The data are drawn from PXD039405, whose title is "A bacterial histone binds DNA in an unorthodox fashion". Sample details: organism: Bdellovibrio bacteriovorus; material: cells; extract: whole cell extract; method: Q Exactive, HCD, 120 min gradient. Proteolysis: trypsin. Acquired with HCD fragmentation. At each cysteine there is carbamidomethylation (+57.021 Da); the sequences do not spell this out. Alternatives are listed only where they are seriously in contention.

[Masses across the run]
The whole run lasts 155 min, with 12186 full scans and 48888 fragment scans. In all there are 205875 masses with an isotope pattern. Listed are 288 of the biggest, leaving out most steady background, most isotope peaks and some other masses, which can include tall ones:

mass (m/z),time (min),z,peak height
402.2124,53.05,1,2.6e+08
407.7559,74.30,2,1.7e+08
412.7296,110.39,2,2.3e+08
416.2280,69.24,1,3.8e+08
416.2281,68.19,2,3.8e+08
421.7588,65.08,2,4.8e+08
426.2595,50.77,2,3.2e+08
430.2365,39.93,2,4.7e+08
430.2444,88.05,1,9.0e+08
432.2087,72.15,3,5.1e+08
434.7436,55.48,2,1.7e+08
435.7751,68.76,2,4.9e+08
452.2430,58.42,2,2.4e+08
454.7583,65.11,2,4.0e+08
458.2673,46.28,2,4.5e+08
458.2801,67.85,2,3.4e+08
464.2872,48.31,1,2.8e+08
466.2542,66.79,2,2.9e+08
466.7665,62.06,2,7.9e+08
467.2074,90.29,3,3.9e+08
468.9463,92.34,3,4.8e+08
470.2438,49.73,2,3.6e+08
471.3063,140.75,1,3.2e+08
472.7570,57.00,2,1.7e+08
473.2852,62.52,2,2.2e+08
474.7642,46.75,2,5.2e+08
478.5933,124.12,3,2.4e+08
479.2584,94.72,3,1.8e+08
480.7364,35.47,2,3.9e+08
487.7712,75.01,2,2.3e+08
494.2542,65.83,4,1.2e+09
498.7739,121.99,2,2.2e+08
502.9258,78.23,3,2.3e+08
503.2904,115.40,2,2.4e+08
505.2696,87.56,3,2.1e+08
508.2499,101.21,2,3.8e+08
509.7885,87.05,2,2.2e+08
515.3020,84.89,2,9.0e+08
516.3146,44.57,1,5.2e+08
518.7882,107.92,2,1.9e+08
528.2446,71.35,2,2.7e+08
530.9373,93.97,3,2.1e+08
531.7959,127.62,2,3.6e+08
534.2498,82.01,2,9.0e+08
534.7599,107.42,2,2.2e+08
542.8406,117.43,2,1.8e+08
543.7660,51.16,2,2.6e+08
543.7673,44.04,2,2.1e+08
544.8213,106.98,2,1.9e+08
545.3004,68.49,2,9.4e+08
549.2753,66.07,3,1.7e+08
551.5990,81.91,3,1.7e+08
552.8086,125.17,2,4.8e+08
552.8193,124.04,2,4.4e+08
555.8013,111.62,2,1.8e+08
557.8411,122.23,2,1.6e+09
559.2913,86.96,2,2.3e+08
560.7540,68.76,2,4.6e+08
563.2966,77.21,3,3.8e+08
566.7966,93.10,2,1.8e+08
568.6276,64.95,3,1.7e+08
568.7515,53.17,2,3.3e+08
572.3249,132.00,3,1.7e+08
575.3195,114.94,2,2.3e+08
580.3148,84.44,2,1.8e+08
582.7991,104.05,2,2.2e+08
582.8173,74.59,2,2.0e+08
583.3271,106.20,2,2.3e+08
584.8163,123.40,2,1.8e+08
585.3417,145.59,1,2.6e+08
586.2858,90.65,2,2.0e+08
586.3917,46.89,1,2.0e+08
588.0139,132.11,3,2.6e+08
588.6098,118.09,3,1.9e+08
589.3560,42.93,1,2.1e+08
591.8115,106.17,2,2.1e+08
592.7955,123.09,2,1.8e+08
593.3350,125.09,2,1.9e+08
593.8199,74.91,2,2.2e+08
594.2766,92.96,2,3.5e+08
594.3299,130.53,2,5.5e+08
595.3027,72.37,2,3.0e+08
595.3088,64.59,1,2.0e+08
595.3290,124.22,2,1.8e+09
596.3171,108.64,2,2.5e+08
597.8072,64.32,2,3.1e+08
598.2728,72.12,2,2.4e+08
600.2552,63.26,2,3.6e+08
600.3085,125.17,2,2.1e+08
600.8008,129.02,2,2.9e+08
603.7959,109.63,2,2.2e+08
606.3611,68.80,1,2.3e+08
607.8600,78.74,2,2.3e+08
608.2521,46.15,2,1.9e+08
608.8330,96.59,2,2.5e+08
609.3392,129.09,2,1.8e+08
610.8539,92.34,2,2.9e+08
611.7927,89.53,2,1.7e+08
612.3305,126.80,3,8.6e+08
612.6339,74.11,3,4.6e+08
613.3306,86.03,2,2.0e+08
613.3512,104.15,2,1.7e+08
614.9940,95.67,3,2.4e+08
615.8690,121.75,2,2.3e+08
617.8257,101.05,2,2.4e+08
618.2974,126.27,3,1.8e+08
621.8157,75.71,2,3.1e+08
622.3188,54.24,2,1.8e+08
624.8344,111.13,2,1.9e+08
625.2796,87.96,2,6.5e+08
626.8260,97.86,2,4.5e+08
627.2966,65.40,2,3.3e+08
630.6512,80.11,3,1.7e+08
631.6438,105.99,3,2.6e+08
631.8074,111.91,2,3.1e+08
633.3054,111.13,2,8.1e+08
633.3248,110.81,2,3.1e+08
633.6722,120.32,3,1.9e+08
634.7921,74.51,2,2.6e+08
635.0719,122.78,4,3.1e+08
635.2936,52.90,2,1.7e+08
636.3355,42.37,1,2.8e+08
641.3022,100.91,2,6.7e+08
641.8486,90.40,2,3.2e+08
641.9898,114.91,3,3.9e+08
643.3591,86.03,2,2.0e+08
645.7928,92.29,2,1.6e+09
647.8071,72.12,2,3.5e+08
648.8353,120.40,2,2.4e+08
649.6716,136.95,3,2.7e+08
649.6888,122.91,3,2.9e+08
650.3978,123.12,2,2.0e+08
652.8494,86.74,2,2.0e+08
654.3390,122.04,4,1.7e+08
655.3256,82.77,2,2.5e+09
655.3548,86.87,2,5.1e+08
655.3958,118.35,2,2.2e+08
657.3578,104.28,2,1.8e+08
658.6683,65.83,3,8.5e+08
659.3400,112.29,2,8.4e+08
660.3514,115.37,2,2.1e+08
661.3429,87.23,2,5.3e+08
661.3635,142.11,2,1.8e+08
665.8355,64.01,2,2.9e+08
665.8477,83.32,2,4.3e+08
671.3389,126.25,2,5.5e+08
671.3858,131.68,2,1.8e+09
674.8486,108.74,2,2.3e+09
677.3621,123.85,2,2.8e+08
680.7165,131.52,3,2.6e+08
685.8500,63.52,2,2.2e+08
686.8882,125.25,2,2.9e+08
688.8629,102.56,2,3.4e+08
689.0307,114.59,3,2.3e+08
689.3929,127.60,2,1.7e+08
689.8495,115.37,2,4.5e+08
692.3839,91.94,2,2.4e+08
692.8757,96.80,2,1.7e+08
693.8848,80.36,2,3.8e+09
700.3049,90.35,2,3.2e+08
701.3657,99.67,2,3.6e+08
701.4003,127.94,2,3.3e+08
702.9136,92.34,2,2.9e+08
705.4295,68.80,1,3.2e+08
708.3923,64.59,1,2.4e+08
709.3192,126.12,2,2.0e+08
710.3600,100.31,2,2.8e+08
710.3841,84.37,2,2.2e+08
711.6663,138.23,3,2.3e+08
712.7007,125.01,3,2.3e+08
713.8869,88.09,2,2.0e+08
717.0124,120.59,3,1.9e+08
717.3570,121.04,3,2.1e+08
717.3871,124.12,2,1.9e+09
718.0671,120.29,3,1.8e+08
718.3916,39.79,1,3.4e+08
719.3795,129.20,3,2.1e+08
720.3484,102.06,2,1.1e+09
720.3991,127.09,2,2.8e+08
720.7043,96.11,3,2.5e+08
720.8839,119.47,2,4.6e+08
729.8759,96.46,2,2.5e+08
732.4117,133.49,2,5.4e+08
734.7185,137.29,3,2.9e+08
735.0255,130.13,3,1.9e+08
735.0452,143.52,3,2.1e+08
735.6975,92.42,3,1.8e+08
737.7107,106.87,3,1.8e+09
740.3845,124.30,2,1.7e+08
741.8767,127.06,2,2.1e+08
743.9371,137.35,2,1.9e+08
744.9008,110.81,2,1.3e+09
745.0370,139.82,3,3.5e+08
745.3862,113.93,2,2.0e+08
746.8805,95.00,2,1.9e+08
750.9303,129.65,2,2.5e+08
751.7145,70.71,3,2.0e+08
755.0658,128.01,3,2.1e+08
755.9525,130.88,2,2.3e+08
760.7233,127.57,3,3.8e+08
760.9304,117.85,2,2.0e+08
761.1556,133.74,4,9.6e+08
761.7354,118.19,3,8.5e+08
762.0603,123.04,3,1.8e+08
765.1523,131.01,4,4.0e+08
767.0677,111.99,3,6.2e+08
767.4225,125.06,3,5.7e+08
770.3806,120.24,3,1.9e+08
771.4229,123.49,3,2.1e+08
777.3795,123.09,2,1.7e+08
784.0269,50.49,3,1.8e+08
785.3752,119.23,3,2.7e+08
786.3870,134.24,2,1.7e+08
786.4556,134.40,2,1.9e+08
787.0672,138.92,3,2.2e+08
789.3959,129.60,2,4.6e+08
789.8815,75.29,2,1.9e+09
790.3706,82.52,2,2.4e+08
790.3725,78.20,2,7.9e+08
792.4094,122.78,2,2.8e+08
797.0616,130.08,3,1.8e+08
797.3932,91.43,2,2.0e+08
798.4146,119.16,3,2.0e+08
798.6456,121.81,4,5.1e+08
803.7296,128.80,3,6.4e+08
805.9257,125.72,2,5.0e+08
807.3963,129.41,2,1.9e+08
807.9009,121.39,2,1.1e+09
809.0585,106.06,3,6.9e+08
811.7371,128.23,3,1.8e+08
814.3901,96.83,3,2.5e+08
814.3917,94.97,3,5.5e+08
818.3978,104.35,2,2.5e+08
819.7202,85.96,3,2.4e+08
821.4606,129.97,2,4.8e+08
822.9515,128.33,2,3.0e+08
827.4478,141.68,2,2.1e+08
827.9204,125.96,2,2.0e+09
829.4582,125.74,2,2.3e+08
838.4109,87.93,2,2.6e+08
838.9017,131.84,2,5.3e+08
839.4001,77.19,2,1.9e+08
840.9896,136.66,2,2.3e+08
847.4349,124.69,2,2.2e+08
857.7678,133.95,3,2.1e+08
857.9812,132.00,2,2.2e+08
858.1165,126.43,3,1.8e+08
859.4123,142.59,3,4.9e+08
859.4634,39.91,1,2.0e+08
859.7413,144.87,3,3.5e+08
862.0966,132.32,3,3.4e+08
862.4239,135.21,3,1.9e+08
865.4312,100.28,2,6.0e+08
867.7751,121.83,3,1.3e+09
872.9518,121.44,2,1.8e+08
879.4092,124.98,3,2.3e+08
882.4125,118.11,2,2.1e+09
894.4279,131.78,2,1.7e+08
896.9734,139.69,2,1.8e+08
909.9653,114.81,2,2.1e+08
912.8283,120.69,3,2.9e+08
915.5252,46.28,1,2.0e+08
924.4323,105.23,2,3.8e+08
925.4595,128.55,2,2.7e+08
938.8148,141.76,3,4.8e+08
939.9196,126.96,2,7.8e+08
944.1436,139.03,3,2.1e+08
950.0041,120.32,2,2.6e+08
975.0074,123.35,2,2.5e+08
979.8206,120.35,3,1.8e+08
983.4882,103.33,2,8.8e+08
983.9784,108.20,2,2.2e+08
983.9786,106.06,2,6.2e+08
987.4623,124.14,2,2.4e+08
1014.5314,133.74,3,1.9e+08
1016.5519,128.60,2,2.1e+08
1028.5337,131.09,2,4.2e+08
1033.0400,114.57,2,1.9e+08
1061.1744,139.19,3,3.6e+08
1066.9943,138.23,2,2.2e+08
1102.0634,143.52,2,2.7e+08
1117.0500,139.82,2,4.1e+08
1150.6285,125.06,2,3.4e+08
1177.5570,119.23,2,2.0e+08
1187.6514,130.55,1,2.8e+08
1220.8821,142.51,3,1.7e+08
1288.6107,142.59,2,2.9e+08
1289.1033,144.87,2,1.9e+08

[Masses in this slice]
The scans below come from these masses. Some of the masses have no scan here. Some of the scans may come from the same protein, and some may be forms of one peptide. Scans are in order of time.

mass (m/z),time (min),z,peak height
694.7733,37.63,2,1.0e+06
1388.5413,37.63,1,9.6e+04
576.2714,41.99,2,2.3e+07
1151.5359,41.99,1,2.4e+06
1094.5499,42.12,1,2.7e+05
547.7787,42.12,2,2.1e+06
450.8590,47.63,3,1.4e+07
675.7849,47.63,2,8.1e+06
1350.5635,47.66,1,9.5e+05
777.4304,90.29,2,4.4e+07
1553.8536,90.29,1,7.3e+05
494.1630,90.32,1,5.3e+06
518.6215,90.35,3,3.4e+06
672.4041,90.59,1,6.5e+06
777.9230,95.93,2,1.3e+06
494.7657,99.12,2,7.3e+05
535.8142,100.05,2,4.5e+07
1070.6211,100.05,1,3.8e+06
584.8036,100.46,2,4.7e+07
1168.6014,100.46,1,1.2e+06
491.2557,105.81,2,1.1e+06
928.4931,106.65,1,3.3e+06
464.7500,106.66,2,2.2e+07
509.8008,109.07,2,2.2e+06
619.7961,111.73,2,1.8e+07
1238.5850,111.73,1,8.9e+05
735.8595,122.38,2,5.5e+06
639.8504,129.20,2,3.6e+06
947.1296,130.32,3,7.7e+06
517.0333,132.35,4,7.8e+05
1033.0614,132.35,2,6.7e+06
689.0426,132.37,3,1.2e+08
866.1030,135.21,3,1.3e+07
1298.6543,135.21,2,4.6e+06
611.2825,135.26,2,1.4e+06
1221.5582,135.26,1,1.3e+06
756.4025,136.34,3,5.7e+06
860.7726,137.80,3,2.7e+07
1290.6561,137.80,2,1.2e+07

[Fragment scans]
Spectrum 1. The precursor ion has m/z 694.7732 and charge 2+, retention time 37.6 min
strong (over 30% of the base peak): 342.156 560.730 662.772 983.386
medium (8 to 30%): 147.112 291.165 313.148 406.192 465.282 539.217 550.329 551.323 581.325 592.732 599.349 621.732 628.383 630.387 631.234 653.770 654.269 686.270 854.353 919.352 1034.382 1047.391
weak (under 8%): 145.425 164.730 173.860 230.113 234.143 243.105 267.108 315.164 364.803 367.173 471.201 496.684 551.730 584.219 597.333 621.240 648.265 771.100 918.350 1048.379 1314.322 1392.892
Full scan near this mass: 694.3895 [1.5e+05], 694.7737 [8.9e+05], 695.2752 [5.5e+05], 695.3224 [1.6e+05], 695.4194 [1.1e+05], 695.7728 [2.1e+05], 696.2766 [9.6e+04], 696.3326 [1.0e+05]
Ions assigned: 147.112: y(1) +K; 234.143: y(2) +S; 291.165: y(3) +G; 406.192: y(4) +D; 918.350: y(8); 1047.391: y(9) +E; 592.732: y(10)++ +H; 621.240: y(11)++ +G; 342.156: b(3) +FGH; 471.201: b(4) +E; 621.732: b(11)++; 854.353: y(8)-CH4SO; 560.730: y(10)-CH4SO++; 584.219: y(10)-NH3++; 919.352: b(8)-CH4SO; 1034.382: b(9)-CH4SO; 662.772: prec-CH4SO++; 686.270: prec-NH3++
Proposed peptide: FGHEEVM(ox)DDGSK + a sodium ion in place of a proton (+21.982 Da) (site open) (probable)
Source protein: Cytochrome c oxidase subunit 2 (ctaC, Q6MR15)

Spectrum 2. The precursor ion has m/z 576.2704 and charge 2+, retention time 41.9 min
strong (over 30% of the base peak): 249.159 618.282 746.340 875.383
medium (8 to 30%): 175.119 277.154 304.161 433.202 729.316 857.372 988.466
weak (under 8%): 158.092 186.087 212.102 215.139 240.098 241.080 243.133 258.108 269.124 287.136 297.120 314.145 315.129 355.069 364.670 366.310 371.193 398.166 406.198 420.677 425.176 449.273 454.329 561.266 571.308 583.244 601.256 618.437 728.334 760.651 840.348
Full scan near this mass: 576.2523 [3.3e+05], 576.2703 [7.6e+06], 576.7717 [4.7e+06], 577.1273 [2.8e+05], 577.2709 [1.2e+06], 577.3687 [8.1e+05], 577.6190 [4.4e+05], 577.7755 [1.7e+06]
Ions assigned: 175.119: y(1) +R; 304.161: y(2) +E; 433.202: y(3) +E; 561.266: y(4) +Q; 618.282: y(5) +G; 746.340: y(6) +Q; 875.383: y(7) +E; 988.466: y(8) +L; 277.154: b(2) +YL; 406.198: b(3) +E; 158.092: y(1)-NH3; 287.136: y(2)-NH3; 601.256: y(5)-NH3; 728.334: y(6)-H2O; 729.316: y(6)-NH3; 364.670: y(6)-H2O++; 857.372: y(7)-H2O; 249.159: a(2); 186.087: internal QG; 215.139: internal LE-CO; 240.098: internal EQ-H2O; 243.133: internal LE; 258.108: internal EQ; 297.120: internal EQG-H2O; 314.145: internal QGQ; 315.129: internal EQG; 371.193: internal LEQ
Proposed peptide: YLEQGQEER (confident)
Source protein: Cytochrome c oxidase subunit 2 (ctaC, Q6MR15)

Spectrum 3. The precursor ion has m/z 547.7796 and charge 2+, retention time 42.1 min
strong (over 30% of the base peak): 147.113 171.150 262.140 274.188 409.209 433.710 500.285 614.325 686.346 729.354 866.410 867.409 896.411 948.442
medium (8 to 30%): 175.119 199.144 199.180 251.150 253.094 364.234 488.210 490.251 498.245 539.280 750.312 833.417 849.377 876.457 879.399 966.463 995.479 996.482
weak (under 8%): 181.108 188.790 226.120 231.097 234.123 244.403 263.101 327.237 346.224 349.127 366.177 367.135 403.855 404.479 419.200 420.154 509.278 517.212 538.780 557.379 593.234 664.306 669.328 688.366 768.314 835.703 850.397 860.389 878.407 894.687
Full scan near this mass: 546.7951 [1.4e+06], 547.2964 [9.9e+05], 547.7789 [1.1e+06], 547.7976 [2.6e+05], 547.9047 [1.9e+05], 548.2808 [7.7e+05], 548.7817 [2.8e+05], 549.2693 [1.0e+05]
Ions assigned: 147.113: y(1) +K; 262.140: y(2) +D; 409.209: y(3) +F; 896.411: y(7); 995.479: y(8) +V; 498.245: y(8)++; 199.144: b(2) +VV; 686.346: b(6); 833.417: b(7) +F; 948.442: b(8) +D; 878.407: y(7)-H2O; 171.150: a(2); 488.210: internal SRED
Proposed peptide: VVSREDFDK (confident)
Source protein: Cytochrome c oxidase subunit 2 (ctaC, Q6MR15)
Likely interfering peptide: ILHDNPEVR (2+), giving 175.119: y(1); 274.188: y(2); 364.234: b(3); 500.285: y(4); 614.325: y(5); 729.354: y(6); 866.410: y(7)

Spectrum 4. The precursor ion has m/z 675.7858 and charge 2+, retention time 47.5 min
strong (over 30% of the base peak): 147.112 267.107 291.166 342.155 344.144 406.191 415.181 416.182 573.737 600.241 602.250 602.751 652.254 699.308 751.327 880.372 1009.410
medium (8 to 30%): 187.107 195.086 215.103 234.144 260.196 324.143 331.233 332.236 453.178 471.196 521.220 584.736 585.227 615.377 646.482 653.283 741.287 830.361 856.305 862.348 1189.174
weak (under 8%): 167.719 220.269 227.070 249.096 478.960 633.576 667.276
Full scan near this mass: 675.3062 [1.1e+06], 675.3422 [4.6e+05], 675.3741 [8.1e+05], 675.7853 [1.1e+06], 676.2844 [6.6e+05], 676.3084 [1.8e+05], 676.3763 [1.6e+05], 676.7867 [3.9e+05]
Against scan 1, this peptide measures about 37.97 Da lighter. The peaks in common include that scan's b(3), b(4), y(1), y(2), y(3) and y(4). Shifted by that mass, divided by the ion's charge: that scan's y(8) to 880.372, y(9) to 1009.410, y(10)++ to 573.737, y(11)++ to 602.250.
Ions assigned: 147.112: y(1) +K; 234.144: y(2) +S; 291.166: y(3) +G; 406.191: y(4) +D; 521.220: y(5) +D; 652.254: y(6) +M; 751.327: y(7) +V; 880.372: y(8) +E; 1009.410: y(9) +E; 573.737: y(10)++ +H; 602.250: y(11)++ +G; 342.155: b(3) +FGH; 471.196: b(4) +E; 600.241: b(5) +E; 699.308: b(6) +V; 862.348: y(8)-H2O; 324.143: b(3)-H2O; 667.276: prec-NH3++; 195.086: internal GH; 249.096: internal HE-H2O; 267.107: internal HE; 602.751: y(11)++ 13C
Proposed peptide: FGHEEVMDDGSK (confident)
Source protein: Cytochrome c oxidase subunit 2 (ctaC, Q6MR15)

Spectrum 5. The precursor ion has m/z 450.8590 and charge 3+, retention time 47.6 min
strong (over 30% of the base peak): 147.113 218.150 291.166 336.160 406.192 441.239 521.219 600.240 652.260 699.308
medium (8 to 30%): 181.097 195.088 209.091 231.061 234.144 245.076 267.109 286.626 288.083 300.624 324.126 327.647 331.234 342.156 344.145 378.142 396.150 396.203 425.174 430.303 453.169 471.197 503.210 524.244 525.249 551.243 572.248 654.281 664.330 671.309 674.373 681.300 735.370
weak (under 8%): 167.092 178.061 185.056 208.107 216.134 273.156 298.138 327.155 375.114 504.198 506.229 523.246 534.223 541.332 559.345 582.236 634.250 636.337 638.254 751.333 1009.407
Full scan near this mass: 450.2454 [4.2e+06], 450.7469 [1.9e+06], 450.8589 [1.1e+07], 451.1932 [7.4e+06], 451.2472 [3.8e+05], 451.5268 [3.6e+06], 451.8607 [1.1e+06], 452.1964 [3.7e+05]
Same neutral mass as scan 4, at another charge and at about the same time. Shared peaks include that scan's y(1), y(2), y(3), y(4), y(5), y(6), y(7) and y(9).
Ions assigned: 147.113: y(1) +K; 234.144: y(2) +S; 291.166: y(3) +G; 406.192: y(4) +D; 521.219: y(5) +D; 652.260: y(6) +M; 751.333: y(7) +V; 1009.407: y(9) +EE; 342.156: b(3) +FGH; 471.197: b(4) +E; 600.240: b(5) +E; 300.624: b(5)++; 699.308: b(6) +V; 216.134: y(2)-H2O; 273.156: y(3)-H2O; 195.088: y(4)-NH3++; 503.210: y(5)-H2O; 634.250: y(6)-H2O; 582.236: b(5)-H2O; 681.300: b(6)-H2O; 572.248: a(5); 671.309: a(6); 231.061: internal DD; 267.109: internal HE; 288.083: internal DDG; 375.114: internal DDGS; 378.142: internal HEE-H2O; 396.150: internal HEE; 453.169: internal GHEE
Proposed peptide: FGHEEVMDDGSK (confident)
Source protein: Cytochrome c oxidase subunit 2 (ctaC, Q6MR15)
Likely interfering peptide: QPDEVLAK (2+), giving 218.150: y(2); 331.234: y(3); 430.303: y(4); 559.345: y(5); 674.373: y(6)

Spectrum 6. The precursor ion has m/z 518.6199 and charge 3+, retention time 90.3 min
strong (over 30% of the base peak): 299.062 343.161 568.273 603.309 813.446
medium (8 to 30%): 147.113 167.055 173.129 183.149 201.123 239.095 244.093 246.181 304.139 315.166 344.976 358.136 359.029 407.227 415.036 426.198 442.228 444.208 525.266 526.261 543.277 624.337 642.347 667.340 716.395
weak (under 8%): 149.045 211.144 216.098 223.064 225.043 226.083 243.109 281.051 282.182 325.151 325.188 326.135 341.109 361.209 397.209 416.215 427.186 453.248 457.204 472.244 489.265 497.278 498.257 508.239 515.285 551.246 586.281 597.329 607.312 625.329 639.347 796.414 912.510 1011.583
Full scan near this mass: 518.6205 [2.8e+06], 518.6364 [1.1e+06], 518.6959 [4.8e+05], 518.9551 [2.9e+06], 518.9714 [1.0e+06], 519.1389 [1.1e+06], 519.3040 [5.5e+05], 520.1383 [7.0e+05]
Ions assigned: 147.113: y(1) +K; 246.181: y(2) +V; 361.209: y(3) +D; 489.265: y(4) +Q; 603.309: y(5) +N; 716.395: y(6) +I; 813.446: y(7) +P; 407.227: y(7)++; 912.510: y(8) +V; 1011.583: y(9) +V; 201.123: b(2) +TV; 315.166: b(3) +N; 444.208: b(4) +E; 543.277: b(5) +V; 642.347: b(6) +V; 472.244: y(4)-NH3; 586.281: y(5)-NH3; 796.414: y(7)-NH3; 426.198: b(4)-H2O; 427.186: b(4)-NH3; 525.266: b(5)-H2O; 624.337: b(6)-H2O; 173.129: a(2); 416.215: a(4); 515.285: a(5); 183.149: internal PI-CO; 211.144: internal PI; 216.098: internal NE-CO; 226.083: internal NE-H2O; 243.109: internal NQ; 244.093: internal NE; 325.151: internal VNE-H2O; 325.188: internal PIN; 343.161: internal VNE; 358.136: internal NQD; 442.228: internal VNEV; 453.248: internal PINQ; 457.204: internal NQDV; 568.273: internal PINQD; 667.340: internal PINQDV
Proposed peptide: TVNEVVVPINQDVK (probable)
Source protein: Cytochrome c oxidase subunit 2 (ctaC, Q6MR15)

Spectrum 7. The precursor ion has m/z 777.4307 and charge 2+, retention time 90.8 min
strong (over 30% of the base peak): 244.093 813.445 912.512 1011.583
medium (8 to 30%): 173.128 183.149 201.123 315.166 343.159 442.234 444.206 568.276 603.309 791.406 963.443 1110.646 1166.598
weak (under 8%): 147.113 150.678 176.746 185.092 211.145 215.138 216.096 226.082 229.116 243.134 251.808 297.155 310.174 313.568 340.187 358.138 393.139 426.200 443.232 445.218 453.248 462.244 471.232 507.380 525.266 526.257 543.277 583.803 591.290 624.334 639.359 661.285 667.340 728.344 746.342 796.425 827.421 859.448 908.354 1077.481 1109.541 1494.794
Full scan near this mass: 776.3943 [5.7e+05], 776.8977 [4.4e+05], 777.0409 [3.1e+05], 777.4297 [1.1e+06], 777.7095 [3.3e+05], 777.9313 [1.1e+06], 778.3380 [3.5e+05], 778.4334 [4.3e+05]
The same neutral mass as scan 6, in a different charge state. Recurring here: scan 6's b(3), b(4), b(5), y(1), y(5), y(7), y(8) and y(9).
Ions assigned: 147.113: y(1) +K; 603.309: y(5); 813.445: y(7) +PI; 912.512: y(8) +V; 1011.583: y(9) +V; 1110.646: y(10) +V; 201.123: b(2) +TV; 315.166: b(3) +N; 444.206: b(4) +E; 543.277: b(5) +V; 796.425: y(7)-NH3; 297.155: b(3)-H2O; 426.200: b(4)-H2O; 525.266: b(5)-H2O; 624.334: b(6)-H2O; 173.128: a(2); 183.149: internal PI-CO; 211.145: internal PI; 216.096: internal NE-CO; 226.082: internal NE-H2O; 229.116: internal EV; 244.093: internal NE; 343.159: internal VNE; 358.138: internal NQD; 453.248: internal PINQ; 667.340: internal PINQDV
Proposed peptide: TVNEVVVPINQDVK (confident)
Source protein: Cytochrome c oxidase subunit 2 (ctaC, Q6MR15)

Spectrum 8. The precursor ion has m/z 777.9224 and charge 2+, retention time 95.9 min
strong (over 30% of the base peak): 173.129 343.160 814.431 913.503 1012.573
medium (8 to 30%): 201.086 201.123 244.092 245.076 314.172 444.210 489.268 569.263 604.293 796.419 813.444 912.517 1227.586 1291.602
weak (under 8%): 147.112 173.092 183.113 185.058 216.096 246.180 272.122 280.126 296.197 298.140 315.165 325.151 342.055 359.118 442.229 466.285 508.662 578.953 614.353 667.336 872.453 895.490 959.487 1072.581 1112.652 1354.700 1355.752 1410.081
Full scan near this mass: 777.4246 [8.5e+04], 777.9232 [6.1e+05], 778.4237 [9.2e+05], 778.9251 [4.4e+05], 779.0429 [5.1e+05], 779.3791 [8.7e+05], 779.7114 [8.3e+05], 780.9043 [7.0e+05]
Ions assigned: 147.112: y(1) +K; 246.180: y(2) +V; 489.268: y(4) +QD; 604.293: y(5) +D; 814.431: y(7) +PI; 913.503: y(8) +V; 1012.573: y(9) +V; 1354.700: y(12) +NEV; 201.123: b(2) +TV; 315.165: b(3) +N; 444.210: b(4) +E; 796.419: y(7)-H2O; 895.490: y(8)-H2O; 183.113: b(2)-H2O; 298.140: b(3)-NH3; 173.129: a(2); 216.096: internal NE-CO; 244.092: internal NE; 296.197: internal VVP; 325.151: internal VNE-H2O; 343.160: internal VNE; 359.118: internal DQD; 442.229: internal VNEV
Proposed peptide: TVNEVVVPIDQDVK (confident)
Source protein: Cytochrome c oxidase subunit 2 (ctaC, Q6MR15) (or a close relative)

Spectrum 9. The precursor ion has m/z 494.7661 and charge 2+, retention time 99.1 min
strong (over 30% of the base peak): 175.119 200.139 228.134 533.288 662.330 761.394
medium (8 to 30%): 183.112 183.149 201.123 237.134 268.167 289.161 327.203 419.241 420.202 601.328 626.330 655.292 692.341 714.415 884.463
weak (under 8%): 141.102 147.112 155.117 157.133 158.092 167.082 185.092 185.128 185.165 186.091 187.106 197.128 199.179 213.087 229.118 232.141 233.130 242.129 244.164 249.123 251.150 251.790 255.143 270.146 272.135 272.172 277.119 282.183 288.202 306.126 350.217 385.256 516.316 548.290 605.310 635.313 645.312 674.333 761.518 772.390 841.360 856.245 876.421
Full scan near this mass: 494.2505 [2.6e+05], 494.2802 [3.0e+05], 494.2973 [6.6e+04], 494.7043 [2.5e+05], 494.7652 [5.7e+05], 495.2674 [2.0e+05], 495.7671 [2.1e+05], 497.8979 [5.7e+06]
Ions assigned: 175.119: y(1) +R; 232.141: y(2) +G; 289.161: y(3) +G; 420.202: y(4) +M; 533.288: y(5) +L; 662.330: y(6) +E; 761.394: y(7) +V; 228.134: b(2) +NL; 327.203: b(3) +V; 158.092: y(1)-NH3; 272.135: y(3)-NH3; 200.139: a(2); 201.123: internal VE-CO; 229.118: internal VE
Proposed peptide: NLVELMGGR (confident)
Source protein: Sensory/regulatory protein RpfC (Bd0596, Q6MQ84)
Likely interfering peptide: VHLEFYGSEMIR (3+), giving 237.134: b(2); 288.202: y(2); 350.217: b(3); 419.241: y(3); 626.330: b(5); 635.313: y(5); 692.341: y(6)

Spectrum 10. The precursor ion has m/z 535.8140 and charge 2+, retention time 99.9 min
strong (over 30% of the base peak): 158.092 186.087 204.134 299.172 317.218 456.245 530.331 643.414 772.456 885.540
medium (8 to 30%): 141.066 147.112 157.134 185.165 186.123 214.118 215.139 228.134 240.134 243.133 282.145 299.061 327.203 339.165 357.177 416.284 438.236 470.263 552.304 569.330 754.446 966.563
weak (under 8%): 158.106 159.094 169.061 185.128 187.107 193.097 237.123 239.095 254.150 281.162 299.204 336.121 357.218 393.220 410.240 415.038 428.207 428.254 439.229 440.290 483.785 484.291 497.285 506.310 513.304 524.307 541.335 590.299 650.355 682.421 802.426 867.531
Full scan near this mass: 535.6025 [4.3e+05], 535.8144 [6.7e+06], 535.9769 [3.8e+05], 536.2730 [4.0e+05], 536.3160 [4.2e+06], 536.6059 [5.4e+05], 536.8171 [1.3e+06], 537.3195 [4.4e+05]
Ions assigned: 147.112: y(1) +K; 204.134: y(2) +G; 317.218: y(3) +L; 416.284: y(4) +V; 530.331: y(5) +N; 643.414: y(6) +I; 772.456: y(7) +E; 885.540: y(8) +L; 186.087: b(2) +NA; 299.172: b(3) +L; 186.123: y(2)-H2O; 187.107: y(2)-NH3; 513.304: y(5)-NH3; 754.446: y(7)-H2O; 867.531: y(8)-H2O; 169.061: b(2)-NH3; 281.162: b(3)-H2O; 282.145: b(3)-NH3; 158.092: a(2); 157.134: internal AL-CO; 185.128: internal AL; 214.118: internal NV; 215.139: internal LE-CO; 228.134: internal IN; 243.133: internal LE; 327.203: internal INV; 339.165: internal EIN-H2O; 357.177: internal EIN; 456.245: internal EINV; 470.263: internal LEIN
Proposed peptide: NALEINVLGK (confident)
Source protein: Cytochrome c oxidase subunit 2 (ctaC, Q6MR15)

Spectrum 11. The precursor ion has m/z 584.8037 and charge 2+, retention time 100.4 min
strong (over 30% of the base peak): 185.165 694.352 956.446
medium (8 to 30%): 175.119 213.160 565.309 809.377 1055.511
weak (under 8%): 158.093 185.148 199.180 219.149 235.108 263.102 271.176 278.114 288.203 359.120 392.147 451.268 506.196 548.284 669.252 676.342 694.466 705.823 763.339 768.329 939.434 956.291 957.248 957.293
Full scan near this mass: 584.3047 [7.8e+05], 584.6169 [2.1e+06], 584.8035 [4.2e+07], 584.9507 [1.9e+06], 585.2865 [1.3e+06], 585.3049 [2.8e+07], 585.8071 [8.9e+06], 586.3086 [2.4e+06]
Ions assigned: 175.119: y(1) +R; 288.203: y(2) +I; 451.268: y(3) +Y; 565.309: y(4) +N; 694.352: y(5) +E; 809.377: y(6) +D; 956.446: y(7) +F; 1055.511: y(8) +V; 213.160: b(2) +IV; 158.093: y(1)-NH3; 271.176: y(2)-NH3; 548.284: y(4)-NH3; 676.342: y(5)-H2O; 185.165: a(2); 235.108: internal FD-CO; 263.102: internal FD; 278.114: internal NY; 359.120: internal DEN; 392.147: internal FDE
Proposed peptide: IVFDENYIR (confident)
Source protein: Cytochrome c oxidase subunit 2 (ctaC, Q6MR15)

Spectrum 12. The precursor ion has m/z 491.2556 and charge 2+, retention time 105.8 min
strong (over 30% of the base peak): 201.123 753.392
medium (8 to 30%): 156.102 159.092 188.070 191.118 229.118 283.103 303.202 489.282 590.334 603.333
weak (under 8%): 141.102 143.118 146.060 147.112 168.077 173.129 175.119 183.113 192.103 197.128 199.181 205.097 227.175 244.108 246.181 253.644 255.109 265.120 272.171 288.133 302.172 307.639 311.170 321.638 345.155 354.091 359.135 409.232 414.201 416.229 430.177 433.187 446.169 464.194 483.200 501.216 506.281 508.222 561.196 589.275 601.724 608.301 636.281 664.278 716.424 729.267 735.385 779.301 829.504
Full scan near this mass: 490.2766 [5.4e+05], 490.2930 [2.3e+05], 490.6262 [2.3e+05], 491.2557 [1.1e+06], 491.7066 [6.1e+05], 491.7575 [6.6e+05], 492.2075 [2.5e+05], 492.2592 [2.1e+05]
Ions assigned: 147.112: y(1) +K; 246.181: y(2) +V; 303.202: y(3) +G; 489.282: y(4) +W; 590.334: y(5) +T; 753.392: y(6) +Y; 229.118: b(2) +DI; 735.385: y(6)-H2O; 201.123: a(2); 244.108: internal WG; 265.120: internal YT; 288.133: internal TW; 345.155: internal TWG; 508.222: internal YTWG; 159.092: Imm-W
Proposed peptide: DIYTWGVK (confident)
Source protein: Sensory/regulatory protein RpfC (Bd0596, Q6MQ84)

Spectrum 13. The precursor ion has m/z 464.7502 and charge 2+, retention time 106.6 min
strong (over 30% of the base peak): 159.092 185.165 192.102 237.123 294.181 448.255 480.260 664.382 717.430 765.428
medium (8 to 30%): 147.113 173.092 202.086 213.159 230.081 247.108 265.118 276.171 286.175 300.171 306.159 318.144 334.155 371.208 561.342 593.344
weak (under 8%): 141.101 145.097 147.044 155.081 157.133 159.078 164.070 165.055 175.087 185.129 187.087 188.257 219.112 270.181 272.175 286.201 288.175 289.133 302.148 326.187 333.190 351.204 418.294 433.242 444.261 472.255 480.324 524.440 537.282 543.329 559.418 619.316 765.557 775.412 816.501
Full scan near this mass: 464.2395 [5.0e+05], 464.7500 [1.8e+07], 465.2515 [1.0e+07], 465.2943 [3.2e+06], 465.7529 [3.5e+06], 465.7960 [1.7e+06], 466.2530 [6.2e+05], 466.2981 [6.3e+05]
Ions assigned: 147.113: y(1) +K; 294.181: y(2) +F; 480.260: y(3) +W; 593.344: y(4) +L; 664.382: y(5) +A; 765.428: y(6) +T; 265.118: b(2) +YT; 276.171: y(2)-H2O; 247.108: b(2)-H2O; 318.144: b(3)-H2O; 237.123: a(2); 145.097: internal TA-CO; 155.081: internal TA-H2O; 157.133: internal AL-CO; 173.092: internal TA; 185.129: internal AL; 272.175: internal LW-CO; 286.175: internal TAL; 300.171: internal LW; 306.159: internal WF-CO; 334.155: internal WF; 371.208: internal ALW; 472.255: internal TALW; 159.092: Imm-W
Proposed peptide: YTALWFK (confident)
Source protein: Cytochrome c oxidase subunit 2 (ctaC, Q6MR15)

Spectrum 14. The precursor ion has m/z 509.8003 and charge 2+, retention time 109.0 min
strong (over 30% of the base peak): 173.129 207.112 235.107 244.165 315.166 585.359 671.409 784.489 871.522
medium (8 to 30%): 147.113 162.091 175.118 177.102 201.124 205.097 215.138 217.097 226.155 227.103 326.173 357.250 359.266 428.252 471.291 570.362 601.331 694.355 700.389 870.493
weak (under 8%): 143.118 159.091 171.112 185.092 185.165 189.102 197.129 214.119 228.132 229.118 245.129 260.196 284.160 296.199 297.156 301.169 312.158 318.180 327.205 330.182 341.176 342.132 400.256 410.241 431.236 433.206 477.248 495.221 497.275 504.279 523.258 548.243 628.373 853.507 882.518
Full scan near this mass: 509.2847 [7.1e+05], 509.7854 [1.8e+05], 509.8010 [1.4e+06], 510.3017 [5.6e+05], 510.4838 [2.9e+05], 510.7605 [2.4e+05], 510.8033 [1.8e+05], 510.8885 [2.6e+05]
Ions assigned: 147.113: y(1) +K; 244.165: y(2) +P; 357.250: y(3) +L; 471.291: y(4) +N; 570.362: y(5) +V; 671.409: y(6) +T; 784.489: y(7) +L; 871.522: y(8) +S; 235.107: b(2) +FS; 226.155: y(2)-H2O; 327.205: y(6)-H2O++; 853.507: y(8)-H2O; 217.097: b(2)-H2O; 330.182: b(3)-H2O; 207.112: a(2); 173.129: internal SL-CO; 197.129: internal LT-H2O; 201.124: internal SL; 214.119: internal VN; 215.138: internal LT; 228.132: internal NL; 297.156: internal TVN-H2O; 315.166: internal TVN; 428.252: internal LTVN
Proposed peptide: FSLTVNLPK (confident)
Source protein: Sensory/regulatory protein RpfC (Bd0596, Q6MQ84)

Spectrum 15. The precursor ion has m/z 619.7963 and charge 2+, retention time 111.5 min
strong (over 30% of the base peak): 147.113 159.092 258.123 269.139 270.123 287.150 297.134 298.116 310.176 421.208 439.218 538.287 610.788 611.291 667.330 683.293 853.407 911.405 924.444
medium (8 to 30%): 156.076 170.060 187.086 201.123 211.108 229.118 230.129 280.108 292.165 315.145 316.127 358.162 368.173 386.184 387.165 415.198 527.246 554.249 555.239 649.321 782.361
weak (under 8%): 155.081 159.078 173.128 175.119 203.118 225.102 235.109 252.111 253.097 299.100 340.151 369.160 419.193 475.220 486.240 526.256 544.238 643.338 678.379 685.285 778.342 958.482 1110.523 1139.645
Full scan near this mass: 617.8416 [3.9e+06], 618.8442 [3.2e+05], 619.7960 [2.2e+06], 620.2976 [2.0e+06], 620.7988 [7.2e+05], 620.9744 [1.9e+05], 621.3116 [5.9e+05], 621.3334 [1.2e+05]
Ions assigned: 147.113: y(1) +K; 310.176: y(2) +Y; 439.218: y(3) +E; 538.287: y(4) +V; 667.330: y(5) +E; 853.407: y(6) +W; 924.444: y(7) +A; 1110.523: y(8) +W; 315.145: b(2) +QW; 386.184: b(3) +A; 292.165: y(2)-H2O; 421.208: y(3)-H2O; 649.321: y(5)-H2O; 297.134: b(2)-H2O; 298.116: b(2)-NH3; 368.173: b(3)-H2O; 554.249: b(4)-H2O; 555.239: b(4)-NH3; 683.293: b(5)-H2O; 782.361: b(6)-H2O; 911.405: b(7)-H2O; 287.150: a(2); 610.788: prec-H2O++; 201.123: internal EV-CO; 211.108: internal EV-H2O; 229.118: internal EV; 230.129: internal WA-CO; 258.123: internal WA; 316.127: internal WE; 340.151: internal EVE-H2O; 358.162: internal EVE; 387.165: internal AWE; 415.198: internal WEV; 544.238: internal WEVE; 159.092: Imm-W; 611.291: prec-H2O++ 13C
Proposed peptide: QWAWEVEYK (confident)
Source protein: Cytochrome c oxidase subunit 2 (ctaC, Q6MR15)

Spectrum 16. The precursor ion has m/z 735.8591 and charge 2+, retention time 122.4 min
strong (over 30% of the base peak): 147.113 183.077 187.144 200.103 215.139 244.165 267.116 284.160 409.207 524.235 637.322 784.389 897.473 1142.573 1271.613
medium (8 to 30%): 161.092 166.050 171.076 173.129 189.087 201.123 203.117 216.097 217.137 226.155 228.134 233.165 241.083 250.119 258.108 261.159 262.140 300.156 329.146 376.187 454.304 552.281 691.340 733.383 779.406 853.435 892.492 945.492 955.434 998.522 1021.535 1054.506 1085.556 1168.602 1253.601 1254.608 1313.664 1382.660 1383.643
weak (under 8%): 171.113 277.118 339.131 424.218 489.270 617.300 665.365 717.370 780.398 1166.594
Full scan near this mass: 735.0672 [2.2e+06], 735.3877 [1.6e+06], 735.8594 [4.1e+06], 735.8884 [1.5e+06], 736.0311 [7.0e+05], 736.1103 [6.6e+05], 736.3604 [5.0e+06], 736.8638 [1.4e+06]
Ions assigned: 147.113: y(1) +K; 262.140: y(2) +D; 409.207: y(3) +F; 524.235: y(4) +D; 637.322: y(5) +L; 784.389: y(6) +F; 897.473: y(7) +L; 998.522: y(8) +T; 1085.556: y(9) +S; 1142.573: y(10) +G; 1271.613: y(11) +E; 200.103: b(2) +AQ; 329.146: b(3) +E; 1253.601: y(11)-H2O; 1382.660: y(12)-NH3; 691.340: y(12)-H2O++; 183.077: b(2)-NH3; 161.092: internal ST-CO; 171.076: internal ST-H2O; 187.144: internal TL-CO; 189.087: internal ST; 215.139: internal TL; 233.165: internal LF-CO; 258.108: internal QE; 261.159: internal LF; 376.187: internal FLD; 489.270: internal LFLD; 1254.608: y(11)-H2O 13C
Proposed peptide: AQEGSTLFLDFDK (confident)
Source protein: Sensory/regulatory protein RpfC (Bd0596, Q6MQ84)

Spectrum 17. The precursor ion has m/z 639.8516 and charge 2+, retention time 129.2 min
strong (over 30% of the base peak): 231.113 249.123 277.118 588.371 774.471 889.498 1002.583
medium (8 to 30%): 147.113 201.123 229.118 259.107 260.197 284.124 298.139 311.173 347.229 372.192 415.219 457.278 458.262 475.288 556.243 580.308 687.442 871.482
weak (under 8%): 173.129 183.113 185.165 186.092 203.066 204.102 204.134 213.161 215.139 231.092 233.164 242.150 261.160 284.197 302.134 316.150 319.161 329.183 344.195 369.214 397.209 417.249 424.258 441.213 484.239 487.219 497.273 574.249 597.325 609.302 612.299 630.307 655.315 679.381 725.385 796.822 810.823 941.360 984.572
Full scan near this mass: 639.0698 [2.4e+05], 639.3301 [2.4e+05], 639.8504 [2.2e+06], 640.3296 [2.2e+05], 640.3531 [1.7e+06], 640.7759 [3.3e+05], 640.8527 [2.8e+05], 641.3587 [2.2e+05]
Ions assigned: 147.113: y(1) +K; 260.197: y(2) +I; 347.229: y(3) +S; 475.288: y(4) +Q; 588.371: y(5) +I; 687.442: y(6) +V; 774.471: y(7) +S; 889.498: y(8) +D; 1002.583: y(9) +L; 277.118: b(2) +EF; 457.278: y(4)-H2O; 458.262: y(4)-NH3; 871.482: y(8)-H2O; 984.572: y(9)-H2O; 259.107: b(2)-H2O; 372.192: b(3)-H2O; 487.219: b(4)-H2O; 574.249: b(5)-H2O; 249.123: a(2); 173.129: internal SI-CO; 183.113: internal SI-H2O; 185.165: internal VI-CO; 201.123: internal SI; 203.066: internal DS; 213.161: internal VI; 229.118: internal LD; 233.164: internal FL-CO; 242.150: internal IQ; 261.160: internal FL; 284.124: internal DSV-H2O; 298.139: internal LDS-H2O; 302.134: internal DSV; 311.173: internal IQS-H2O; 316.150: internal LDS; 329.183: internal IQS; 415.219: internal LDSV
Proposed peptide: EFLDSVIQSIK (confident)
Source protein: Sensory/regulatory protein RpfC (Bd0596, Q6MQ84)

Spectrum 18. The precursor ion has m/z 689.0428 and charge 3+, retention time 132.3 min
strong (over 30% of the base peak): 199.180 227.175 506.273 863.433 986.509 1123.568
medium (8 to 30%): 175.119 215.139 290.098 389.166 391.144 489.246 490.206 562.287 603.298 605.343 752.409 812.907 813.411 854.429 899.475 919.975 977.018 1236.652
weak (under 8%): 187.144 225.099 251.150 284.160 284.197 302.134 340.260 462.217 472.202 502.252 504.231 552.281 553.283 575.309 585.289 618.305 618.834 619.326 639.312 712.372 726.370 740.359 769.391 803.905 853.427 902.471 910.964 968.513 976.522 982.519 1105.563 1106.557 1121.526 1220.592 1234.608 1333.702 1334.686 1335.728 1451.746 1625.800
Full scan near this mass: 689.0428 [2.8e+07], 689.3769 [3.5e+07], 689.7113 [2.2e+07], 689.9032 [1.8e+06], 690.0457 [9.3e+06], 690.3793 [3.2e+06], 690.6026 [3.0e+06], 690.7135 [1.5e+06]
Ions assigned: 175.119: y(1) +R; 506.273: y(4) +PSF; 605.343: y(5) +V; 752.409: y(6) +F; 899.475: y(7) +F; 986.509: y(8) +S; 1123.568: y(9) +H; 562.287: y(9)++; 1236.652: y(10) +I; 618.834: y(10)++; 1335.728: y(11) +V; 769.391: y(13)++ +SD; 812.907: y(14)++ +S; 863.433: y(15)++ +T; 919.975: y(16)++ +L; 976.522: y(17)++ +L; 227.175: b(2) +IL; 340.260: b(3) +L; 489.246: y(4)-NH3; 1105.563: y(9)-H2O; 553.283: y(9)-H2O++; 803.905: y(14)-H2O++; 854.429: y(15)-H2O++; 910.964: y(16)-H2O++; 199.180: a(2); 187.144: internal LT-CO; 215.139: internal LT; 225.099: internal HS; 251.150: internal IH; 284.160: internal VPS; 290.098: internal SSD; 302.134: internal SDV; 389.166: internal SSDV; 391.144: internal TSSD; 813.411: y(14)++ 13C; 977.018: y(17)++ 13C; 1106.557: y(9)-H2O 13C
Proposed peptide: ILLTSSDVIHSFFVPSFR (confident)
Source protein: Cytochrome c oxidase subunit 2 (ctaC, Q6MR15)

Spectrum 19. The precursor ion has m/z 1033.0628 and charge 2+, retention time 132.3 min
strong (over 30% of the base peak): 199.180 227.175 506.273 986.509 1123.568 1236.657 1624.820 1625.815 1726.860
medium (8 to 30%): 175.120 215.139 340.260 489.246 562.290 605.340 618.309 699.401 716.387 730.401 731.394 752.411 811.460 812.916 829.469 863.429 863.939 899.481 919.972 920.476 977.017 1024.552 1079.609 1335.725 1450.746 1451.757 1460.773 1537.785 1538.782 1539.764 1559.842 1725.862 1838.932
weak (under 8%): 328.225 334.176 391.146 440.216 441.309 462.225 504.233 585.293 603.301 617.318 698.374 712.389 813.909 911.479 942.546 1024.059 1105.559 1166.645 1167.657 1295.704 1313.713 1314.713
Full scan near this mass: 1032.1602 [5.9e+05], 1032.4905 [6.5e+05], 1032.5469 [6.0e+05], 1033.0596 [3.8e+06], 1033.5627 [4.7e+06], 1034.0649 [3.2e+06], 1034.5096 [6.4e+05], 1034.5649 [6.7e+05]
Same neutral mass as scan 18, in a different charge state and at about the same time. Shared peaks include that scan's y(8), y(9), y(9)++, y(10), y(11), y(14)++, y(15)++ and y(16)++.
Ions assigned: 175.120: y(1) +R; 506.273: y(4) +PSF; 605.340: y(5) +V; 752.411: y(6) +F; 899.481: y(7) +F; 986.509: y(8) +S; 1123.568: y(9) +H; 562.290: y(9)++; 1236.657: y(10) +I; 1335.725: y(11) +V; 1450.746: y(12) +D; 1537.785: y(13) +S; 1624.820: y(14) +S; 812.916: y(14)++; 1725.862: y(15) +T; 863.429: y(15)++; 1838.932: y(16) +L; 919.972: y(16)++; 227.175: b(2) +IL; 340.260: b(3) +L; 441.309: b(4) +T; 730.401: b(7) +SSD; 829.469: b(8) +V; 942.546: b(9) +I; 1079.609: b(10) +H; 1166.645: b(11) +S; 1313.713: b(12) +F; 1460.773: b(13) +F; 1559.842: b(14) +V; 489.246: y(4)-NH3; 1105.559: y(9)-H2O; 712.389: b(7)-H2O; 811.460: b(8)-H2O; 1295.704: b(12)-H2O; 199.180: a(2); 1024.059: prec-H2O++; 1024.552: prec-NH3++; 215.139: internal LT; 328.225: internal LLT; 391.146: internal TSSD; 863.939: y(15)++ 13C; 920.476: y(16)++ 13C; 1167.657: b(11) 13C; 1314.713: b(12) 13C; 1451.757: y(12) 13C; 1538.782: y(13) 13C; 1625.815: y(14) 13C; 1726.860: y(15) 13C
Proposed peptide: ILLTSSDVIHSFFVPSFR (confident)
Source protein: Cytochrome c oxidase subunit 2 (ctaC, Q6MR15)

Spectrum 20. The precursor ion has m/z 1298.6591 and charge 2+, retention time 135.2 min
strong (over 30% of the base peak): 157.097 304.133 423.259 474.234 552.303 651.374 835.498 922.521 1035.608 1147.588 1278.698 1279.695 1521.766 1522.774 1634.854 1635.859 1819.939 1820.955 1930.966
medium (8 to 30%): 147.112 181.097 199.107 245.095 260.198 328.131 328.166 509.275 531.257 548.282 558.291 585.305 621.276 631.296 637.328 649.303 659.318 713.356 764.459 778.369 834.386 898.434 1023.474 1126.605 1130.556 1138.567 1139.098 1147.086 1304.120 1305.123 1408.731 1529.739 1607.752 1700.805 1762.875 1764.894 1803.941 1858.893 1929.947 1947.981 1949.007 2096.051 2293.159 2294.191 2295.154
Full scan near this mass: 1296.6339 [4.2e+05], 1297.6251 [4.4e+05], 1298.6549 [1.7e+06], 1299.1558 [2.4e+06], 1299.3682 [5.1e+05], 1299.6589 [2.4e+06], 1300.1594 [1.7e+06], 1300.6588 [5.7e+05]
Ions assigned: 147.112: y(1) +K; 260.198: y(2) +I; 423.259: y(3) +Y; 552.303: y(4) +E; 651.374: y(5) +V; 764.459: y(6) +L; 835.498: y(7) +A; 922.521: y(8) +S; 1035.608: y(9) +L; 1278.698: y(11) +NE; 1521.766: y(13) +NE; 1634.854: y(14) +L; 1819.939: y(16) +GQ; 1947.981: y(17) +Q; 2293.159: y(20) +PTF; 1147.086: y(20)++; 157.097: b(2) +GV; 304.133: b(3) +M(ox); 649.303: b(6) +PTF; 834.386: b(8) +QG; 1930.966: y(17)-NH3; 1138.567: y(20)-NH3++; 585.305: b(6)-CH4SO; 631.296: b(6)-H2O; 713.356: b(7)-CH4SO; 181.097: internal PT-H2O; 199.107: internal PT; 245.095: internal M(ox)P; 474.234: internal PTFQ; 531.257: internal PTFQG; 659.318: internal PTFQGQ; 1147.588: y(20)++ 13C; 1279.695: y(11) 13C; 1522.774: y(13) 13C; 1635.859: y(14) 13C; 1820.955: y(16) 13C
Proposed peptide: GVM(ox)PTFQGQLNENELSALVEYIK (probable)
Source protein: Cytochrome c oxidase subunit 2 (ctaC, Q6MR15)

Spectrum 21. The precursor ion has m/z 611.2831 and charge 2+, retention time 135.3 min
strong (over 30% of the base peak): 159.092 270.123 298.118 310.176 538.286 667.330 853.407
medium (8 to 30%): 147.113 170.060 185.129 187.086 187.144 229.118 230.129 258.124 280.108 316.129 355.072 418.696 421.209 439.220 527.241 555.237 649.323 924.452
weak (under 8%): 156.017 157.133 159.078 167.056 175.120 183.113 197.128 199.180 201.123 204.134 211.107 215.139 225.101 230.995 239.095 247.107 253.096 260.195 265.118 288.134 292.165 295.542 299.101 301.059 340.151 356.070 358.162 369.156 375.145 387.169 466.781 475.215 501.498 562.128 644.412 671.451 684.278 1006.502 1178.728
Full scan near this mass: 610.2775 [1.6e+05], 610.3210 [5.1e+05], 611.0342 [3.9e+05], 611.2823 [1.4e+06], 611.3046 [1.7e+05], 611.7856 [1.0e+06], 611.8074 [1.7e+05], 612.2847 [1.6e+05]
Relative to scan 15, this peptide measures about 17.03 Da lighter. Shared peaks include that scan's y(1), y(2), y(3), y(4), y(5), y(6) and y(7). Shifted by that mass: scan 15's b(2) to 298.118, b(3) to 369.156.
Ions assigned: 147.113: y(1) +K; 310.176: y(2) +Y; 439.220: y(3) +E; 538.286: y(4) +V; 667.330: y(5) +E; 853.407: y(6) +W; 924.452: y(7) +A; 298.118: b(2) +(pyro)-QW; 369.156: b(3) +A; 555.237: b(4) +W; 684.278: b(5) +E; 292.165: y(2)-H2O; 421.209: y(3)-H2O; 649.323: y(5)-H2O; 418.696: y(6)-NH3++; 280.108: b(2)-H2O; 270.123: a(2); 527.241: a(4); 201.123: internal EV-CO; 211.107: internal EV-H2O; 229.118: internal EV; 230.129: internal WA-CO; 258.124: internal WA; 288.134: internal WE-CO; 316.129: internal WE; 340.151: internal EVE-H2O; 358.162: internal EVE; 387.169: internal AWE; 159.092: Imm-W
Proposed peptide: (pyro)-QWAWEVEYK (confident)
Source protein: Cytochrome c oxidase subunit 2 (ctaC, Q6MR15)

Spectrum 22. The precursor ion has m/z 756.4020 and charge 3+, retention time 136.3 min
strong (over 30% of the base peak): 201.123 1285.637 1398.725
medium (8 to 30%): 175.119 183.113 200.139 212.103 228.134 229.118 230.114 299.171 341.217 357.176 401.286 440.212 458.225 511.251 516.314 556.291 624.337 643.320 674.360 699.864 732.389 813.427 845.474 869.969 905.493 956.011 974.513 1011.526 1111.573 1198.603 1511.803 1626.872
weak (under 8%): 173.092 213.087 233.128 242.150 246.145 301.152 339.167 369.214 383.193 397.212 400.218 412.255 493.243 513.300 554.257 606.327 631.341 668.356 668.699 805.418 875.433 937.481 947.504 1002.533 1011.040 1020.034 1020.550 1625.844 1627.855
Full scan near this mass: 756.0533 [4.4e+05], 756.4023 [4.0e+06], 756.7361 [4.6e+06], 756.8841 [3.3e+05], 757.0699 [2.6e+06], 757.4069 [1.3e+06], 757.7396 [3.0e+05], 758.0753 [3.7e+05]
Ions assigned: 175.119: y(1) +R; 401.286: y(3) +LL; 516.314: y(4) +D; 631.341: y(5) +D; 732.389: y(6) +T; 845.474: y(7) +L; 974.513: y(8) +E; 1111.573: y(9) +H; 556.291: y(9)++; 1198.603: y(10) +S; 1285.637: y(11) +S; 643.320: y(11)++; 1398.725: y(12) +I; 699.864: y(12)++; 1511.803: y(13) +L; 1625.844: y(14) +N; 813.427: y(14)++; 869.969: y(15)++ +I; 905.493: y(16)++ +A; 956.011: y(17)++ +T; 1020.034: y(18)++ +Q; 229.118: b(2) +DL; 357.176: b(3) +Q; 458.225: b(4) +T; 947.504: y(17)-NH3++; 1011.040: y(18)-H2O++; 1011.526: y(18)-NH3++; 339.167: b(3)-H2O; 440.212: b(4)-H2O; 511.251: b(5)-H2O; 624.337: b(6)-H2O; 201.123: a(2); 173.092: internal TA; 200.139: internal IN-CO; 212.103: internal QT-H2O; 228.134: internal IN; 230.114: internal QT; 242.150: internal LQ; 299.171: internal AIN; 301.152: internal QTA; 341.217: internal INL; 400.218: internal TAIN; 412.255: internal AINL
Proposed peptide: DLQTAINLISSHELTDDLLR (confident)
Source protein: Sensory/regulatory protein RpfC (Bd0596, Q6MQ84)

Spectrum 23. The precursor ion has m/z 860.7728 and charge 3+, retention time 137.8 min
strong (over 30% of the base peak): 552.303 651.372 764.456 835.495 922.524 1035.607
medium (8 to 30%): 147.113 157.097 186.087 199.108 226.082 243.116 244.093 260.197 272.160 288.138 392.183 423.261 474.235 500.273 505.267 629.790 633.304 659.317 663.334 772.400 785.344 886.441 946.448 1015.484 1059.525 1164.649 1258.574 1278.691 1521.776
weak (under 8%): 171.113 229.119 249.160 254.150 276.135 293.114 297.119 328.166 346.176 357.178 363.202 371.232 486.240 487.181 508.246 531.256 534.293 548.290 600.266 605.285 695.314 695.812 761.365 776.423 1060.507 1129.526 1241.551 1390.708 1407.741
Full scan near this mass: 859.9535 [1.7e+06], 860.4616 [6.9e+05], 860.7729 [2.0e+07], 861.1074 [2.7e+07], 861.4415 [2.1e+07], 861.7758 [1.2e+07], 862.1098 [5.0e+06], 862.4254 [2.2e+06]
Against scan 20, this peptide measures about 16.01 Da lighter. The peaks in common include scan 20's y(4), y(5), y(6), y(7), y(8), y(9), y(11) and y(13). Moved by the same mass: scan 20's b(6) to 633.304.
Ions assigned: 147.113: y(1) +K; 260.197: y(2) +I; 423.261: y(3) +Y; 552.303: y(4) +E; 651.372: y(5) +V; 764.456: y(6) +L; 835.495: y(7) +A; 922.524: y(8) +S; 1035.607: y(9) +L; 1164.649: y(10) +E; 1278.691: y(11) +N; 1407.741: y(12) +E; 1521.776: y(13) +N; 157.097: b(2) +GV; 288.138: b(3) +M; 486.240: b(5) +PT; 633.304: b(6) +F; 761.365: b(7) +Q; 946.448: b(9) +GQ; 1059.525: b(10) +L; 534.293: y(4)-H2O; 1390.708: y(12)-NH3; 171.113: internal PT-CO; 186.087: internal QG; 199.108: internal PT; 226.082: internal NE-H2O; 229.119: internal VE; 244.093: internal NE; 254.150: internal LSA-H2O; 272.160: internal LSA; 276.135: internal FQ; 293.114: internal EY; 328.166: internal PTF-H2O; 346.176: internal PTF; 357.178: internal LNE; 371.232: internal SALV; 392.183: internal VEY; 474.235: internal PTFQ; 487.181: internal NENE; 505.267: internal LVEY; 531.256: internal PTFQG; 659.317: internal PTFQGQ
Proposed peptide: GVMPTFQGQLNENELSALVEYIK (confident)
Source protein: Cytochrome c oxidase subunit 2 (ctaC, Q6MR15)

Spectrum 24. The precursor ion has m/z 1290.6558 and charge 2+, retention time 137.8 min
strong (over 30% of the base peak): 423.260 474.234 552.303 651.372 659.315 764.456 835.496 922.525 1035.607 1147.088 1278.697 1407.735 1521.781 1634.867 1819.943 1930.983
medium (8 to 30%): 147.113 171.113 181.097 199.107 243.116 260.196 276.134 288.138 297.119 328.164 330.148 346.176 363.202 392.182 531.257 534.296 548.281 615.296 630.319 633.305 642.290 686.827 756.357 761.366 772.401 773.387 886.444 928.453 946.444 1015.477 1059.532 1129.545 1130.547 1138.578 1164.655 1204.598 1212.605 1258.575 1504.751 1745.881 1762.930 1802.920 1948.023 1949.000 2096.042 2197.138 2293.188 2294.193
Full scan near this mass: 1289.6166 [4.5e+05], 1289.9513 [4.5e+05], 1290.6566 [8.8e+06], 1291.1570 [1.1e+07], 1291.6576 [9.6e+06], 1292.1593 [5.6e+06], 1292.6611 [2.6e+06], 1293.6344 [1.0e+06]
Same neutral mass as scan 23, in a different charge state and at about the same time. Recurring here: scan 23's y(6), y(7), y(8), y(9), y(10), y(11), y(12) and y(13).
Ions assigned: 147.113: y(1) +K; 260.196: y(2) +I; 423.260: y(3) +Y; 552.303: y(4) +E; 651.372: y(5) +V; 764.456: y(6) +L; 835.496: y(7) +A; 922.525: y(8) +S; 1035.607: y(9) +L; 1164.655: y(10) +E; 1278.697: y(11) +N; 1407.735: y(12) +E; 1521.781: y(13) +N; 1634.867: y(14) +L; 1762.930: y(15) +Q; 1819.943: y(16) +G; 1948.023: y(17) +Q; 2293.188: y(20) +PTF; 1147.088: y(20)++; 1212.605: y(21)++ +M; 288.138: b(3) +GVM; 633.305: b(6) +PTF; 761.366: b(7) +Q; 946.444: b(9) +GQ; 1059.532: b(10) +L; 534.296: y(4)-H2O; 1504.751: y(13)-NH3; 1745.881: y(15)-NH3; 1802.920: y(16)-NH3; 1930.983: y(17)-NH3; 1138.578: y(20)-NH3++; 615.296: b(6)-H2O; 171.113: internal PT-CO; 181.097: internal PT-H2O; 199.107: internal PT; 276.134: internal FQ; 328.164: internal PTF-H2O; 330.148: internal MPT; 346.176: internal PTF; 392.182: internal VEY; 474.234: internal PTFQ; 531.257: internal PTFQG; 659.315: internal PTFQGQ; 2294.193: y(20) 13C
Proposed peptide: GVMPTFQGQLNENELSALVEYIK (confident)
Source protein: Cytochrome c oxidase subunit 2 (ctaC, Q6MR15)

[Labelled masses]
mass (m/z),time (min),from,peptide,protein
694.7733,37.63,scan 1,"FGHEEVM(ox)DDGSK plus a sodium ion in place of a proton (+21.982 Da), site not determined",ctaC
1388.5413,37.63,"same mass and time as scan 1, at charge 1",FGHEEVM(ox)DDGSK with a sodium ion in place of a proton (+21.982 Da) (unlocalised),ctaC
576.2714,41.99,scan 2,YLEQGQEER,ctaC
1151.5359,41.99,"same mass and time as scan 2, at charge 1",YLEQGQEER,ctaC
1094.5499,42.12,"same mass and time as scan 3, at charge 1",VVSREDFDK,ctaC
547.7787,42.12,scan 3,VVSREDFDK,ctaC
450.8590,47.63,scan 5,FGHEEVMDDGSK,ctaC
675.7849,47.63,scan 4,FGHEEVMDDGSK,ctaC
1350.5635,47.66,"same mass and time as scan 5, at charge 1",FGHEEVMDDGSK,ctaC
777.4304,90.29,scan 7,TVNEVVVPINQDVK,ctaC
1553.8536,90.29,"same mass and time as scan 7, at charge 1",TVNEVVVPINQDVK,ctaC
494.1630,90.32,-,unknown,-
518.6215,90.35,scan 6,TVNEVVVPINQDVK,ctaC
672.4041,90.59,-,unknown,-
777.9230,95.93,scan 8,TVNEVVVPIDQDVK,ctaC (or a close relative)
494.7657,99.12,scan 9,NLVELMGGR,Sensory/regulatory protein RpfC (Q6MQ84)
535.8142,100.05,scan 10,NALEINVLGK,ctaC
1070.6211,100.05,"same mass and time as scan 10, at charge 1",NALEINVLGK,ctaC
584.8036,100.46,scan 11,IVFDENYIR,ctaC
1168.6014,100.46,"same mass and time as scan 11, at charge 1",IVFDENYIR,ctaC
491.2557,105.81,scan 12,DIYTWGVK,Sensory/regulatory protein RpfC (Q6MQ84)
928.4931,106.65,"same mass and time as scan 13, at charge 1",YTALWFK,ctaC
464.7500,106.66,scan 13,YTALWFK,ctaC
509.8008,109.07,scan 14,FSLTVNLPK,Sensory/regulatory protein RpfC (Q6MQ84)
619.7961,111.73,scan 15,QWAWEVEYK,ctaC
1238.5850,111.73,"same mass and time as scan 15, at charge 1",QWAWEVEYK,ctaC
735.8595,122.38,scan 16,AQEGSTLFLDFDK,Sensory/regulatory protein RpfC (Q6MQ84)
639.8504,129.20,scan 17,EFLDSVIQSIK,Sensory/regulatory protein RpfC (Q6MQ84)
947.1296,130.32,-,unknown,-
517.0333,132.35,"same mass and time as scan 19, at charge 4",ILLTSSDVIHSFFVPSFR,ctaC
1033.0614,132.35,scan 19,ILLTSSDVIHSFFVPSFR,ctaC
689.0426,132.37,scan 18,ILLTSSDVIHSFFVPSFR,ctaC
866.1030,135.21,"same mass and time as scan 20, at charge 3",GVM(ox)PTFQGQLNENELSALVEYIK,ctaC
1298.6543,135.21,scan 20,GVM(ox)PTFQGQLNENELSALVEYIK,ctaC
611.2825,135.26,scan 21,(pyro)-QWAWEVEYK,ctaC
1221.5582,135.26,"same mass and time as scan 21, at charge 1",(pyro)-QWAWEVEYK,ctaC
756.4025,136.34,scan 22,DLQTAINLISSHELTDDLLR,Sensory/regulatory protein RpfC (Q6MQ84)
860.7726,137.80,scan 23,GVMPTFQGQLNENELSALVEYIK,ctaC
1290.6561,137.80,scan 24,GVMPTFQGQLNENELSALVEYIK,ctaC

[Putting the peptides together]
- Scans 1, 2, 3, 4, 5, 6, 7, 8, 10, 11, 13, 15, 18, 19, 20, 21, 23 and 24: 11 peptides of Cytochrome c oxidase subunit 2 (ctaC, Q6MR15). These scans cover residues 103-121, 126-157, 167-173, 201-218, 256-276 and 293-315 of its 318 residues. 1 of the peptides could also come from a close relative.
- Scans 9, 12, 14, 16, 17 and 22: 6 peptides of Sensory/regulatory protein RpfC (Bd0596, Q6MQ84). These scans cover residues 59-78, 139-159, 389-399, 625-633 and 726-734 of its 909 residues.